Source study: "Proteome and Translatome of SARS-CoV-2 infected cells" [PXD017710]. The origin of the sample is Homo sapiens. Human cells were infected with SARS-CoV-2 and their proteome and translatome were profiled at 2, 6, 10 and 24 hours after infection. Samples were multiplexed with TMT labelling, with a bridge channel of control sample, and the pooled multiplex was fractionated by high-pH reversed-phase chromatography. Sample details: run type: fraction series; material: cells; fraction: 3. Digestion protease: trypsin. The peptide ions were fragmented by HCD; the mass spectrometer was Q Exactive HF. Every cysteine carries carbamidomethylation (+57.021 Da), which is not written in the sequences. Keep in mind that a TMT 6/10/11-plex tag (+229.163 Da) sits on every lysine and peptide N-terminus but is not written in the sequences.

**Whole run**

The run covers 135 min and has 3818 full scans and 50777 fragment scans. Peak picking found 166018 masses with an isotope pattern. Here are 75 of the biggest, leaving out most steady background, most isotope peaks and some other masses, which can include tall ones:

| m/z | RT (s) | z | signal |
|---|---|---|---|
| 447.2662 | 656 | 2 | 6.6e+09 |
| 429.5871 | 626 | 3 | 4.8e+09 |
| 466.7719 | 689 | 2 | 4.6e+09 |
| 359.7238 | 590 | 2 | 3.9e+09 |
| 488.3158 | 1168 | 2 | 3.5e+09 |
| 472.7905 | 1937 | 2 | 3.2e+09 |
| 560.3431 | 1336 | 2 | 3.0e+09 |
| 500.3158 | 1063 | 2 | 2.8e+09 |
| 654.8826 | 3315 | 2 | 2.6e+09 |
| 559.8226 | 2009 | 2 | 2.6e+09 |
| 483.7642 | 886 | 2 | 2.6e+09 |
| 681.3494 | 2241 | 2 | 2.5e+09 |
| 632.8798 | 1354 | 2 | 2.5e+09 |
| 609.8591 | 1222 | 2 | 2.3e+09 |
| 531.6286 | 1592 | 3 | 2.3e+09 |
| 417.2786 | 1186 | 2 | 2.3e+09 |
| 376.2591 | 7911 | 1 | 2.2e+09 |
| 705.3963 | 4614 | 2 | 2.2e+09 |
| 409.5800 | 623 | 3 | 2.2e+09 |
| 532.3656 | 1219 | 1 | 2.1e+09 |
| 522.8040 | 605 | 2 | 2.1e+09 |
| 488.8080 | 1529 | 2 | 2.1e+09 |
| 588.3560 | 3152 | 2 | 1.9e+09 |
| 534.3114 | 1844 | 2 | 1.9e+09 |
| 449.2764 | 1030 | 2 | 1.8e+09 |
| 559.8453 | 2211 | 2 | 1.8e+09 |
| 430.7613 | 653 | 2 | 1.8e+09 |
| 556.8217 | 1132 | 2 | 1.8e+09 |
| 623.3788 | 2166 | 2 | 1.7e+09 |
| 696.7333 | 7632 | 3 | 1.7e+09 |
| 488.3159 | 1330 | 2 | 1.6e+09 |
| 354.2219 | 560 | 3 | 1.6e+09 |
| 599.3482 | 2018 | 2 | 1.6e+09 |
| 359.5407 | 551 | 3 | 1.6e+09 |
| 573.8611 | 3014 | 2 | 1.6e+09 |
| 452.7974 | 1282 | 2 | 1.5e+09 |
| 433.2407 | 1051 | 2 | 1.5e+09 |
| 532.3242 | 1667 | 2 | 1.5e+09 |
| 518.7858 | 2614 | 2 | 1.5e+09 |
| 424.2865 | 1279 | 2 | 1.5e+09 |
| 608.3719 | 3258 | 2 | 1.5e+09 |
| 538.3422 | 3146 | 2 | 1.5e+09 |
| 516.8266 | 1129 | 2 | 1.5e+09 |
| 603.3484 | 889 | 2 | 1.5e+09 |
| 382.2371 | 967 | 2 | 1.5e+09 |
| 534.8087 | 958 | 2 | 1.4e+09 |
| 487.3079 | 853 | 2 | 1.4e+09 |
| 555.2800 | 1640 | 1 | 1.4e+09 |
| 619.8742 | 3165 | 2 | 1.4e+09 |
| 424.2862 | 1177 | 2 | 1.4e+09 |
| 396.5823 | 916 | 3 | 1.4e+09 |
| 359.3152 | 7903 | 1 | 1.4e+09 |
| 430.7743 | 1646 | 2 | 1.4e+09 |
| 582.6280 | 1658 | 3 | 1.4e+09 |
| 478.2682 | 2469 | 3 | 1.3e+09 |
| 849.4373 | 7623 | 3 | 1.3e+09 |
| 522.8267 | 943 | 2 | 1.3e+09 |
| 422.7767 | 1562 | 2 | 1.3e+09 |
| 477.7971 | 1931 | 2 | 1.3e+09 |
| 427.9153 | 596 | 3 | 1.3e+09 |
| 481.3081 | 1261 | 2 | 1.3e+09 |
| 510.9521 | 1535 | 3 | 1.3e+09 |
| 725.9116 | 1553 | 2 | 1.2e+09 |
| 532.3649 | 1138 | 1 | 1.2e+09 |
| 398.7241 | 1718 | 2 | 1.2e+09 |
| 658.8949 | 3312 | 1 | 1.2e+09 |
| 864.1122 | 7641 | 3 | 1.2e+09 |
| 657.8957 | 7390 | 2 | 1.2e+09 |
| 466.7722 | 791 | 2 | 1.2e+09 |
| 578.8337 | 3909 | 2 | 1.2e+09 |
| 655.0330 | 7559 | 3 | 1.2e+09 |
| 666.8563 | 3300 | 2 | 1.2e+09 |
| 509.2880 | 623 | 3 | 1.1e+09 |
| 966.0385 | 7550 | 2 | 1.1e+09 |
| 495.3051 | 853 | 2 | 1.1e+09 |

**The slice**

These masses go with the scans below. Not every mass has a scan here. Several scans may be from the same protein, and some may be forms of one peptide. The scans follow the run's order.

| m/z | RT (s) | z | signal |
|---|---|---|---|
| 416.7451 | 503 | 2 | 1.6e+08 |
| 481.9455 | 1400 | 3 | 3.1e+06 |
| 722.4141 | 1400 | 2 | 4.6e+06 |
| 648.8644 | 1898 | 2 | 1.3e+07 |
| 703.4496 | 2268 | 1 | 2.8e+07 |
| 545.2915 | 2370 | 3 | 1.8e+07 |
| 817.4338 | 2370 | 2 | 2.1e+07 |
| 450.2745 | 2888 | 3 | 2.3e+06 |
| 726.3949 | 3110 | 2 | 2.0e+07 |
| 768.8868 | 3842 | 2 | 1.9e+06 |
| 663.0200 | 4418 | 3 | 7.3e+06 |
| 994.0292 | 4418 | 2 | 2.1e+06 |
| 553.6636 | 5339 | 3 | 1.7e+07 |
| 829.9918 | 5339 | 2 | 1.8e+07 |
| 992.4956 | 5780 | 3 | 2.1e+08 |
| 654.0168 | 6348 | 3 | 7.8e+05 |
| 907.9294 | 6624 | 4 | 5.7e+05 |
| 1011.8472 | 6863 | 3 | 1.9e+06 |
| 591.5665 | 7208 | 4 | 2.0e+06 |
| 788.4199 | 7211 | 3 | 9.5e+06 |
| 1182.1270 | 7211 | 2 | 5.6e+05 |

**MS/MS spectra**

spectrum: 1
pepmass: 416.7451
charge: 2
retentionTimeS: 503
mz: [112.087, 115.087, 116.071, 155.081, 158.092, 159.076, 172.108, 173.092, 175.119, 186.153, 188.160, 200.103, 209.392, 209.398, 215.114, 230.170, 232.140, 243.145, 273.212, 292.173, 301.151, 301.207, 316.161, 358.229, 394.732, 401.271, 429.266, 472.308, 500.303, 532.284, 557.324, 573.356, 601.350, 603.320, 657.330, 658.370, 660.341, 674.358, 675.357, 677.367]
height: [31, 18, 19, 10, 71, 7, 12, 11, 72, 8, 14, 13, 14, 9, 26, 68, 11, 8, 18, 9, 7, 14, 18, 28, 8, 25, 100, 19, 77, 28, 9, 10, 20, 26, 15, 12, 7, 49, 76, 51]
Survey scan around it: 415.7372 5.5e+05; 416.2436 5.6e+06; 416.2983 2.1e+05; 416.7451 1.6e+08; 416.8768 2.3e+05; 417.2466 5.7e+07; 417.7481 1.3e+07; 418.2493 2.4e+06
Interpreted peaks:
y1 +R 175.119
y2 +G 232.140
y6 532.284
b1 +A 301.207
b2 +G 358.229
b3 +A 429.266
b4 +A 500.303
b5 +T 601.350
b6 +G 658.370
y1-NH3 158.092
y2-NH3 215.114
y3-NH3 316.161
a1 273.212
a3 401.271
a4 472.308
a5 573.356
internal AT-H2O 155.081
internal TG 159.076
internal AT 173.092
internal GAA 200.103
internal GAAT 301.151
immonium R-NH3 112.087
whole tag 230.170
Shortlist:
1. AGAATGR: 0.99

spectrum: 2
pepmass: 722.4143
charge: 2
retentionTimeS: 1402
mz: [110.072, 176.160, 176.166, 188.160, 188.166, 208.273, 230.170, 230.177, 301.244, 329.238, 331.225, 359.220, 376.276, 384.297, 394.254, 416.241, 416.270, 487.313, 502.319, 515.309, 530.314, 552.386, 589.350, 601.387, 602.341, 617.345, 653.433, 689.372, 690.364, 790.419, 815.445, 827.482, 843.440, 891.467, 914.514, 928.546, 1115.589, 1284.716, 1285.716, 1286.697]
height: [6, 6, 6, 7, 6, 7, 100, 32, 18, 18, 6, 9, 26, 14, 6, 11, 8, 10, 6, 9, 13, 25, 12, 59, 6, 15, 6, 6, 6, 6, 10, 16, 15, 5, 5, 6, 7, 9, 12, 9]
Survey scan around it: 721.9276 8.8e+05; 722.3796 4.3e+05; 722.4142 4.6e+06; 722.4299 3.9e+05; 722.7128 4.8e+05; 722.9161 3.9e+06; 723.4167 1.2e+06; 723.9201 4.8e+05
Interpreted peaks:
y1 +K 376.276
y3 +PQ 601.387
y5 +PE 827.482
y6 +S 914.514
y8 +SN 1115.589
b1 +V 329.238
b2 +S 416.270
b3 +N 530.314
b4 +S 617.345
b6 +PE 843.440
a1 301.244
a3 502.319
a4 589.350
a6 815.445
whole tag 230.170
Shortlist:
1. VSNSPEPQK: 0.99

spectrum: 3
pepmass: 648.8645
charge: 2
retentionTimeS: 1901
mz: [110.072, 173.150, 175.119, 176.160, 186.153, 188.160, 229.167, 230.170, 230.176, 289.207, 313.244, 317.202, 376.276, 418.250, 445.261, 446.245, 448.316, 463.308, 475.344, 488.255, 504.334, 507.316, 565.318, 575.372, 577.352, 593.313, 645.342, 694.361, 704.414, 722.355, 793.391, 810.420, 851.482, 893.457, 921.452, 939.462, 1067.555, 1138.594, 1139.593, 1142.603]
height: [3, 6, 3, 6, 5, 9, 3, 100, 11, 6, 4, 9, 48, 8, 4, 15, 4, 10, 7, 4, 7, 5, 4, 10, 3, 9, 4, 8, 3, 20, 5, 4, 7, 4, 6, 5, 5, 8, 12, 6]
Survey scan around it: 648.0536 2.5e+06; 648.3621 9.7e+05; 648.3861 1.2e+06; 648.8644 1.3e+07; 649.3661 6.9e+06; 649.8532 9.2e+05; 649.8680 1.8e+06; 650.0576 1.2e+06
Interpreted peaks:
y1 +K 376.276
b1 +S 317.202
b2 +Q 445.261
b4 +AE 645.342
b6 +FE 921.452
a1 289.207
a6 893.457
whole tag 230.170
Shortlist:
1. SQAEFEK: 0.55

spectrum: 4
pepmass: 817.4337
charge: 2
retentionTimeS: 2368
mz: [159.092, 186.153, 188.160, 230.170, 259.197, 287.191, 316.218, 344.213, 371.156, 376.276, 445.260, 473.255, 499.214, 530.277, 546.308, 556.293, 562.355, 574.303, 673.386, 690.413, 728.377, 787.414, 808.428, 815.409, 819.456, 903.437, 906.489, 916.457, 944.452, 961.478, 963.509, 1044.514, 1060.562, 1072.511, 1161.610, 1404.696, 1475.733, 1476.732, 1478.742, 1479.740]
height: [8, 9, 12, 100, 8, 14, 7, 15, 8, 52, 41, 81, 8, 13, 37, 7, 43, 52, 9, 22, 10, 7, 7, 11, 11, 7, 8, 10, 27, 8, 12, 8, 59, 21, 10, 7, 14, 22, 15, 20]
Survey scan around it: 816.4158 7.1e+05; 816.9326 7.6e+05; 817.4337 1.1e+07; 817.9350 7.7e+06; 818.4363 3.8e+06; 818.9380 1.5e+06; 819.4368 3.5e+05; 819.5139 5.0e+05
Interpreted peaks:
y1 +K 376.276
y2 +W 562.355
y3 +Q 690.413
y4 +E 819.456
y5 +S 906.489
y6 +G 963.509
y7 +P 1060.562
y8 +T 1161.610
b1 +G 287.191
b2 +G 344.213
b3 +E 473.255
b4 +T 574.303
b6 +PG 728.377
b7 +S 815.409
b8 +E 944.452
b9 +Q 1072.511
y3-NH3 673.386
b4-H2O 556.293
a1 259.197
a2 316.218
a3 445.260
a4 546.308
a7 787.414
a8 916.457
a9 1044.514
p-H2O^2 808.428
internal PGSE 371.156
internal PGSEQ 499.214
immonium W 159.092
whole tag 230.170
Shortlist:
1. GGETPGSEQWK: 0.99

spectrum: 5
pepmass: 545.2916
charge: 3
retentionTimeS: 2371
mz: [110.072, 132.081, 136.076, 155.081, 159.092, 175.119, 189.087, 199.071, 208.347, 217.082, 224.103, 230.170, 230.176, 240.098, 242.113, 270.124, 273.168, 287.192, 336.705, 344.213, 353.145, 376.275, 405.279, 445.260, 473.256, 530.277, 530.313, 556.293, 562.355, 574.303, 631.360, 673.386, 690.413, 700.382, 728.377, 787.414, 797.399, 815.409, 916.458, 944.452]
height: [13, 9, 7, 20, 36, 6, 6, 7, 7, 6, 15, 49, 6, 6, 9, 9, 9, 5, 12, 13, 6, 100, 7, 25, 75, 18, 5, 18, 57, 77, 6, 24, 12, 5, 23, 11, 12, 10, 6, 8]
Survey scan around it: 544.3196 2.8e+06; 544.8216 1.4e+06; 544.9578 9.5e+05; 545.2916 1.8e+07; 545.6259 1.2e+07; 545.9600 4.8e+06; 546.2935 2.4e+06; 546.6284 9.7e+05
The same neutral mass as scan 4, in a different charge state and at about the same time. Recurring here: that scan's b3, b4, b6, b7, b8, y1, y2 and y3.
Interpreted peaks:
y1 +K 376.275
y2 +W 562.355
y3 +Q 690.413
b1 +G 287.192
b2 +G 344.213
b3 +E 473.256
b4 +T 574.303
b6 +PG 728.377
b7 +S 815.409
b8 +E 944.452
y2-NH3^2 273.168
y3-NH3 673.386
b4-H2O 556.293
b7-H2O 797.399
a3 445.260
a6 700.382
a7 787.414
a8 916.458
internal PG 155.081
internal SE-CO 189.087
internal SE-H2O 199.071
internal SE 217.082
internal PGS-H2O 224.103
internal PGS 242.113
immonium W 159.092
whole tag 230.170
Shortlist:
1. GGETPGSEQWK: 0.99

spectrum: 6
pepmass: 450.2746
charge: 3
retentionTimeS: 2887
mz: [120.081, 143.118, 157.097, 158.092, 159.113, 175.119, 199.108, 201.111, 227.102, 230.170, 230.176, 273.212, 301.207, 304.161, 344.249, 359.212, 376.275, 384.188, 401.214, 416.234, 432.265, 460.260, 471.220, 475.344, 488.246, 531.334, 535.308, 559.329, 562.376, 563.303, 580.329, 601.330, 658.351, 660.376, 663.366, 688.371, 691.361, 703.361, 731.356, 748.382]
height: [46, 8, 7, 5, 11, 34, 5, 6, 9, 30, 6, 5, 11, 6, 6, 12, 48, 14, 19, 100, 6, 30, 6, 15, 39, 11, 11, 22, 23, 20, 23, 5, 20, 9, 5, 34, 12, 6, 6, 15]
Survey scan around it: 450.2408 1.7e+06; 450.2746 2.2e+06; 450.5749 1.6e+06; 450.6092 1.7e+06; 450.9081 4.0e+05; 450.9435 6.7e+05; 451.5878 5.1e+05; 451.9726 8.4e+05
Interpreted peaks:
y1 +K 376.275
y2 +V 475.344
y3 +S 562.376
b1 +E 359.212
b2 +T 460.260
b3 +V 559.329
b4 +E 688.371
a2 432.265
a3 531.334
a4 660.376
whole tag 230.170
Shortlist:
1. ETVEVSVK: 0.99
Likely also present: ADFQGISPER [z=3] - y1 175.119, y2 304.161, y3 401.214, b2 416.234, y4 488.246, b3 563.303, y5 601.330, y6 658.351, b4 691.361, b5 748.382

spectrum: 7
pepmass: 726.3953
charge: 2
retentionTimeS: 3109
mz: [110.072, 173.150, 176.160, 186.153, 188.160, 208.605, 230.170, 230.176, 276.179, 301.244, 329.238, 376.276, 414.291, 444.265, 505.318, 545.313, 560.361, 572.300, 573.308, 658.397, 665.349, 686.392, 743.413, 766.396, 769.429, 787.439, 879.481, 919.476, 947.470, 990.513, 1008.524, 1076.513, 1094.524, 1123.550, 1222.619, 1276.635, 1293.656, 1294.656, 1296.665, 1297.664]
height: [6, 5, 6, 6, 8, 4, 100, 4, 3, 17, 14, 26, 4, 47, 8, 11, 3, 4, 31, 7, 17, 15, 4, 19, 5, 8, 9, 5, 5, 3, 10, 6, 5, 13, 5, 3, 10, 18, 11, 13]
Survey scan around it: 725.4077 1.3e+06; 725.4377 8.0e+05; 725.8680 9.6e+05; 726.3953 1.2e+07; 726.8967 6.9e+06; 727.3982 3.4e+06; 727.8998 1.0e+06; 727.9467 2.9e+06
Interpreted peaks:
y1 +K 376.276
y2 +E 505.318
y3 +C 665.349
y4 +T 766.396
y5 +L 879.481
y6 +E 1008.524
y7 +D 1123.550
b1 +V 329.238
b2 +D 444.265
b3 +E 573.308
b4 +L 686.392
b5 +T 787.439
b6 +C 947.470
b7 +E 1076.513
y6-H2O 990.513
b5-H2O 769.429
a1 301.244
a3 545.313
a4 658.397
a6 919.476
whole tag 230.170
Shortlist:
1. VDELTCEK: 0.99

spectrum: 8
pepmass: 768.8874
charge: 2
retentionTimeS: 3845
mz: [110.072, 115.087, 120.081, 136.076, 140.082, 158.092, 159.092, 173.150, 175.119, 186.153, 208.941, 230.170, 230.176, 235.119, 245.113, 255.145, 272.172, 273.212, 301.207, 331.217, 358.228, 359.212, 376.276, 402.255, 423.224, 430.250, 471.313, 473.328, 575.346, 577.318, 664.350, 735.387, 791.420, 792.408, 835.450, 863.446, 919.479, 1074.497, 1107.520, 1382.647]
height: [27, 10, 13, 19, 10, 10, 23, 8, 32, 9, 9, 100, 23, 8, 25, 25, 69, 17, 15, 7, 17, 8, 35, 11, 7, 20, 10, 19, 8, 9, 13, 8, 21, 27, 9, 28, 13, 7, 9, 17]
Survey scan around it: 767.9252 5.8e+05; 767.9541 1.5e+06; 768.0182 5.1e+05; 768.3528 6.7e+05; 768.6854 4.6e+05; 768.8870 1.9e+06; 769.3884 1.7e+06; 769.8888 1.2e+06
Interpreted peaks:
y1 +R 175.119
y2 +P 272.172
y10 1107.520
b1 +A 301.207
b2 +E 430.250
b3 +F 577.318
b4 +S 664.350
b5 +A 735.387
b6 +G 792.408
b7 +A 863.446
y1-NH3 158.092
y2-NH3 255.145
a1 273.212
a2 402.255
a7 835.450
immonium F 120.081
immonium W 159.092
whole tag 230.170
Shortlist:
1. AEFSAGAWSEPR: 0.99

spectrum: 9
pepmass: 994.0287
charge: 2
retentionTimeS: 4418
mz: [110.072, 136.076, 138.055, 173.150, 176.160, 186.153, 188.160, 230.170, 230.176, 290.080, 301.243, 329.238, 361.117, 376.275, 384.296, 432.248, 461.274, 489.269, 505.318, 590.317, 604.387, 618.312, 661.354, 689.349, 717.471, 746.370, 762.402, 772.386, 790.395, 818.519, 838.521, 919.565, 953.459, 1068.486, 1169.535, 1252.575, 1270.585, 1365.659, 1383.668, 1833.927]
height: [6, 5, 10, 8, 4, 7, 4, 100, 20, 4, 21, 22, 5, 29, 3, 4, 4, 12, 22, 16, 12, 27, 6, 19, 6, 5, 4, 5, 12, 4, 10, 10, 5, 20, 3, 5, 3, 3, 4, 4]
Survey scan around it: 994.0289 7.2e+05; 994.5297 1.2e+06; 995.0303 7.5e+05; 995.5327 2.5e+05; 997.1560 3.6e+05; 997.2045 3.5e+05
Interpreted peaks:
y1 +K 376.275
y2 +E 505.318
y3 +V 604.387
y4 +L 717.471
y5 +T 818.519
y6 +T 919.565
b1 +V 329.238
b2 +C 489.269
b3 +E 618.312
b4 +A 689.349
b5 +T 790.395
b6 +Y 953.459
b7 +D 1068.486
b8 +T 1169.535
b9 +T 1270.585
b10 +L 1383.668
b5-H2O 772.386
b9-H2O 1252.575
b10-H2O 1365.659
a1 301.243
a2 461.274
a3 590.317
a4 661.354
a5 762.402
internal CE 290.080
internal CEA 361.117
immonium Y 136.076
whole tag 230.170
Shortlist:
1. VCEATYDTTLVEK: 0.99

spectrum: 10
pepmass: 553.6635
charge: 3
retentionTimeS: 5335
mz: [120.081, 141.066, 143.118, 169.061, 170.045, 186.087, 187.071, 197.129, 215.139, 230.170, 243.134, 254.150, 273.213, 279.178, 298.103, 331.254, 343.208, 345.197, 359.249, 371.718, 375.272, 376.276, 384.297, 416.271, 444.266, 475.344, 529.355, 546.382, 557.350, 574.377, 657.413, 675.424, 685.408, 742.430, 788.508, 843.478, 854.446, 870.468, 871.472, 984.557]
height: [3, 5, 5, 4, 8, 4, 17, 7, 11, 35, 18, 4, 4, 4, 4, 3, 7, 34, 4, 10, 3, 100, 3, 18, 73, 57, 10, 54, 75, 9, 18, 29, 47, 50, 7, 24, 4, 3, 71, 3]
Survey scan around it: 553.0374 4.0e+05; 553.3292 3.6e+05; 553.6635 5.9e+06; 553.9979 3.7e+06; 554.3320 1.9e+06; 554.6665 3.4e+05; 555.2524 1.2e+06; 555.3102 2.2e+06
Interpreted peaks:
y1 +K 376.276
y2 +V 475.344
y3 +A 546.382
y4 +E 675.424
y5 +L 788.508
b1 +D 345.197
b2 +V 444.266
b3 +L 557.350
b4 +Q 685.408
b5 +G 742.430
b6 +E 871.472
b7 +L 984.557
y1-NH3 359.249
y4-H2O 657.413
b6-NH3 854.446
a2 416.271
a3 529.355
a6 843.478
internal GE-H2O 169.061
internal QG 186.087
internal GE 187.071
internal EL-CO 215.139
internal EL 243.134
whole tag 230.170
Shortlist:
1. DVLQGELEAVK: 0.99

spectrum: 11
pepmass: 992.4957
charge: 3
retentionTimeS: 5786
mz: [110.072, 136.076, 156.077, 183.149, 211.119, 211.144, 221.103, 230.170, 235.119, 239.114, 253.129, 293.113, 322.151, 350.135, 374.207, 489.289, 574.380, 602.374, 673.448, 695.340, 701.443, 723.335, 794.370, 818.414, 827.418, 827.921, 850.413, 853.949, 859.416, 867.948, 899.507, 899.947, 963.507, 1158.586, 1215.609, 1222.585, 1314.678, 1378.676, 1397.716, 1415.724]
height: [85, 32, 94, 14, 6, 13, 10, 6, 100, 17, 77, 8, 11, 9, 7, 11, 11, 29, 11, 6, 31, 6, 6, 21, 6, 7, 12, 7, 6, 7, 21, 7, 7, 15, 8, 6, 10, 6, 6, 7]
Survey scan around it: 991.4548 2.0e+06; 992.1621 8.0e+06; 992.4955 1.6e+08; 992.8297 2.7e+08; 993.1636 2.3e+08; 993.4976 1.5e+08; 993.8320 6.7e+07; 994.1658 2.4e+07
Interpreted peaks: none
Shortlist: not identified

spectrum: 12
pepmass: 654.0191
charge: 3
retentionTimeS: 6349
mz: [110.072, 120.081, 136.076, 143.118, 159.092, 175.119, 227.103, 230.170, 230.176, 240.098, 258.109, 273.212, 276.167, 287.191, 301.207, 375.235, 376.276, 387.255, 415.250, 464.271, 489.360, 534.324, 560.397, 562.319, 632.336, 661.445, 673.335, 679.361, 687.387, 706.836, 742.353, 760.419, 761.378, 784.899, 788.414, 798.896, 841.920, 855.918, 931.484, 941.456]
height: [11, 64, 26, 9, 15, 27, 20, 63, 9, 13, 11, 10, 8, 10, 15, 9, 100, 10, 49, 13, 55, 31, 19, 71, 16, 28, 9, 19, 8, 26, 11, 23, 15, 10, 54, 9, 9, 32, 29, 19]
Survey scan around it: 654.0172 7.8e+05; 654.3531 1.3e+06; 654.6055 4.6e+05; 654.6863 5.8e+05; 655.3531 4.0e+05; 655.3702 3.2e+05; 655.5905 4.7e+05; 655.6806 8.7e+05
Interpreted peaks:
y1 +R 175.119
y2 +T 276.167
y3 +V 375.235
y5 +QE 632.336
y6 +E 761.378
y8 +GL 931.484
b1 +G 287.191
b2 +Q 415.250
b3 +F 562.319
b5 +PE 788.414
a2 387.255
a3 534.324
a5 760.419
immonium F 120.081
whole tag 230.170
Shortlist:
1. GQFPELQGLEQEVTR: 0.99

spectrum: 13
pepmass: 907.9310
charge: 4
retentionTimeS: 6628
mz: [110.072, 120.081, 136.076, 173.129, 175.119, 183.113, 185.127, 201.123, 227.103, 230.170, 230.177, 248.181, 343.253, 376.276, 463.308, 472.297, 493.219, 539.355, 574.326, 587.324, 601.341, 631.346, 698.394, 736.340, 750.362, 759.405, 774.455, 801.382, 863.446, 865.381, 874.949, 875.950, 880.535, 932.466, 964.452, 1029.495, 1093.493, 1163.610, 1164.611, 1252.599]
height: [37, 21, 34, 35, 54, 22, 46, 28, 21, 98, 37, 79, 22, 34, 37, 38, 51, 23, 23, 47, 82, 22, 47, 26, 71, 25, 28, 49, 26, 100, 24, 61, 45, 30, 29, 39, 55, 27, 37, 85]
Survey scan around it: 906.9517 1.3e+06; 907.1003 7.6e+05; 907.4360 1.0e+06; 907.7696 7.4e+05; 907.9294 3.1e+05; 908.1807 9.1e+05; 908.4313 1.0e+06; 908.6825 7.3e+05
Interpreted peaks:
y1 +R 175.119
b13^2 874.949
immonium F 120.081
whole tag 230.170
Shortlist:
1. DLNQLFQQDSSSRTGEPCVAELTEEN[Deamidated]FQR: 0.20
2. DLN[Deamidated]QLFQQDSSSRTGEPCVAELTEENFQR: 0.15
3. GCCLRLDMGGWGVGGFGTMLEERVQSLEER: 0.15
4. DLNQLFQQDSSSRTGEPCVAELTEENFQ[Deamidated]R: 0.10

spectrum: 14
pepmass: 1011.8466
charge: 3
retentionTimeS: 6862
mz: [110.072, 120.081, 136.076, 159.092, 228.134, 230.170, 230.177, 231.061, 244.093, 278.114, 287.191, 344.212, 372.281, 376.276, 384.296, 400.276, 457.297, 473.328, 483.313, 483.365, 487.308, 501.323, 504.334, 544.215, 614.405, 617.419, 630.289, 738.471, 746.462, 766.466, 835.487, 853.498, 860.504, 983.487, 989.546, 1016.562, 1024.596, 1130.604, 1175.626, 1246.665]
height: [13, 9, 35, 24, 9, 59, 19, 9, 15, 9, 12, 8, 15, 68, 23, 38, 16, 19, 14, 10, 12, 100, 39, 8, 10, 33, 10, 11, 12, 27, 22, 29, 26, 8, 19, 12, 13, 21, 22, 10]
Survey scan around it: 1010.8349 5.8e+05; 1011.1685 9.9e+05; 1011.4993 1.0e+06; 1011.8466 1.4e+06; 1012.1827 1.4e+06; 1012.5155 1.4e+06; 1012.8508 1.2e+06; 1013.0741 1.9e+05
Interpreted peaks:
y1 +K 376.276
y2 +Q 504.334
y3 +L 617.419
y4 +E 746.462
y5 +N 860.504
y6 +E 989.546
y7 +W 1175.626
y8 +A 1246.665
b1 +G 287.191
b2 +L 400.276
b3 +T 501.323
b6 +PPA 766.466
b7 +S 853.498
b8 +Y 1016.562
b9 +N 1130.604
y2-NH3 487.308
b3-H2O 483.313
b7-H2O 835.487
a2 372.281
a3 473.328
a6 738.471
internal NL 228.134
internal DD 231.061
internal DQ 244.093
internal YN 278.114
internal PPASYN 630.289
immonium Y 136.076
immonium W 159.092
whole tag 230.170
Shortlist:
1. GLTPPASYNLDDDQAAWENELQK: 0.99

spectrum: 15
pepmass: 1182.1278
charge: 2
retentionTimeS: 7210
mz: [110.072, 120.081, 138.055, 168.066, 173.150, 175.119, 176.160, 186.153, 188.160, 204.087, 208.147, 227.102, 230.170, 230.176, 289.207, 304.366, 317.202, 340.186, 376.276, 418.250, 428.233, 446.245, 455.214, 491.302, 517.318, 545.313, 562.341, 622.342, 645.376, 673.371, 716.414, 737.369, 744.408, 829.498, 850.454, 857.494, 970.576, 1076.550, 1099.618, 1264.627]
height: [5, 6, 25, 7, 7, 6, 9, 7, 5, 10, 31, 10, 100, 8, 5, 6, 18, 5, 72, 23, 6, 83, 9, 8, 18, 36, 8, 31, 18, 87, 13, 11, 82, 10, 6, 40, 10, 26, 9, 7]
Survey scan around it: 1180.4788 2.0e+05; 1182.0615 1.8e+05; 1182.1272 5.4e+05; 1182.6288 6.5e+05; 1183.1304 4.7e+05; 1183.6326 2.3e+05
Interpreted peaks:
y1 +K 376.276
y2 +D 491.302
y3 +M 622.342
y4 +D 737.369
y5 +L 850.454
y7 +PE 1076.550
y9 +ST 1264.627
b1 +S 317.202
b2 +E 446.245
b3 +V 545.313
b4 +Q 673.371
b5 +A 744.408
b6 +I 857.494
b7 +I 970.576
b8 +E 1099.618
b2-H2O 428.233
a1 289.207
a2 418.250
a3 517.318
a4 645.376
a5 716.414
a6 829.498
internal PE 227.102
internal PEL 340.186
internal PELD 455.214
whole tag 230.170
Shortlist:
1. SEVQAIIESTPELDMDK: 0.99

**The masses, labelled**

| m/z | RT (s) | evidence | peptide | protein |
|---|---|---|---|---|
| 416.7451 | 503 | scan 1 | AGAATGR | ATP5F1B |
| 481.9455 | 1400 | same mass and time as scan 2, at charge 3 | VSNSPEPQK | SPAG9 |
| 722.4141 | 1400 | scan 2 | VSNSPEPQK | SPAG9 |
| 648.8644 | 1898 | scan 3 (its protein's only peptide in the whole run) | SQAEFEK (uncertain) | DBI, if the peptide is right (rests on one peptide) |
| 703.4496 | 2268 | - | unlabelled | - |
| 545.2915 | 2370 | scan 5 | GGETPGSEQWK | SPAG9 |
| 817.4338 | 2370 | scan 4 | GGETPGSEQWK | SPAG9 |
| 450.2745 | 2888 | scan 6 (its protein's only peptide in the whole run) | ETVEVSVK | SLC39A10 (rests on one peptide) |
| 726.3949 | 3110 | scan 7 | VDELTCEK | SPAG9 |
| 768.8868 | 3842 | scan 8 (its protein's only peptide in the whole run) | AEFSAGAWSEPR | ARL6IP6 (rests on one peptide) |
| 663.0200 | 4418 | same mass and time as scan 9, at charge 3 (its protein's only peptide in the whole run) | VCEATYDTTLVEK | PTP4A1 (rests on one peptide) |
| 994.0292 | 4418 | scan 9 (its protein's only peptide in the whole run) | VCEATYDTTLVEK | PTP4A1 (rests on one peptide) |
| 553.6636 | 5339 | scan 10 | DVLQGELEAVK | SPAG9 |
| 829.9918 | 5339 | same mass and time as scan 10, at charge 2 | DVLQGELEAVK | SPAG9 |
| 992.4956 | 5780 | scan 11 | unlabelled | - |
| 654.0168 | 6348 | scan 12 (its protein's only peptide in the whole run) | GQFPELQGLEQEVTR | RIPOR1 (rests on one peptide) |
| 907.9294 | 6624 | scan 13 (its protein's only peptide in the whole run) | DLNQLFQQDSSSRTGEPCVAELTEEN[Deamidated]FQR (only a guess) | ERC1, if the peptide is right (rests on one peptide) |
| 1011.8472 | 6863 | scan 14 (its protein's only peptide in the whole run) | GLTPPASYNLDDDQAAWENELQK | ERC1 (rests on one peptide) |
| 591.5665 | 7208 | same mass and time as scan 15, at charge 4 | SEVQAIIESTPELDMDK | SPAG9 |
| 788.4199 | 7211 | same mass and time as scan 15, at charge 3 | SEVQAIIESTPELDMDK | SPAG9 |
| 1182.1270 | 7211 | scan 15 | SEVQAIIESTPELDMDK | SPAG9 |

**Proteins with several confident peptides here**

- Scans 2, 4, 5, 7, 10 and 15: 5 peptides of C-Jun-amino-terminal kinase-interacting protein 4 (SPAG9, O60271). These scans cover residues 223-233, 248-256, 339-355 and 438-456 of its 1321 residues.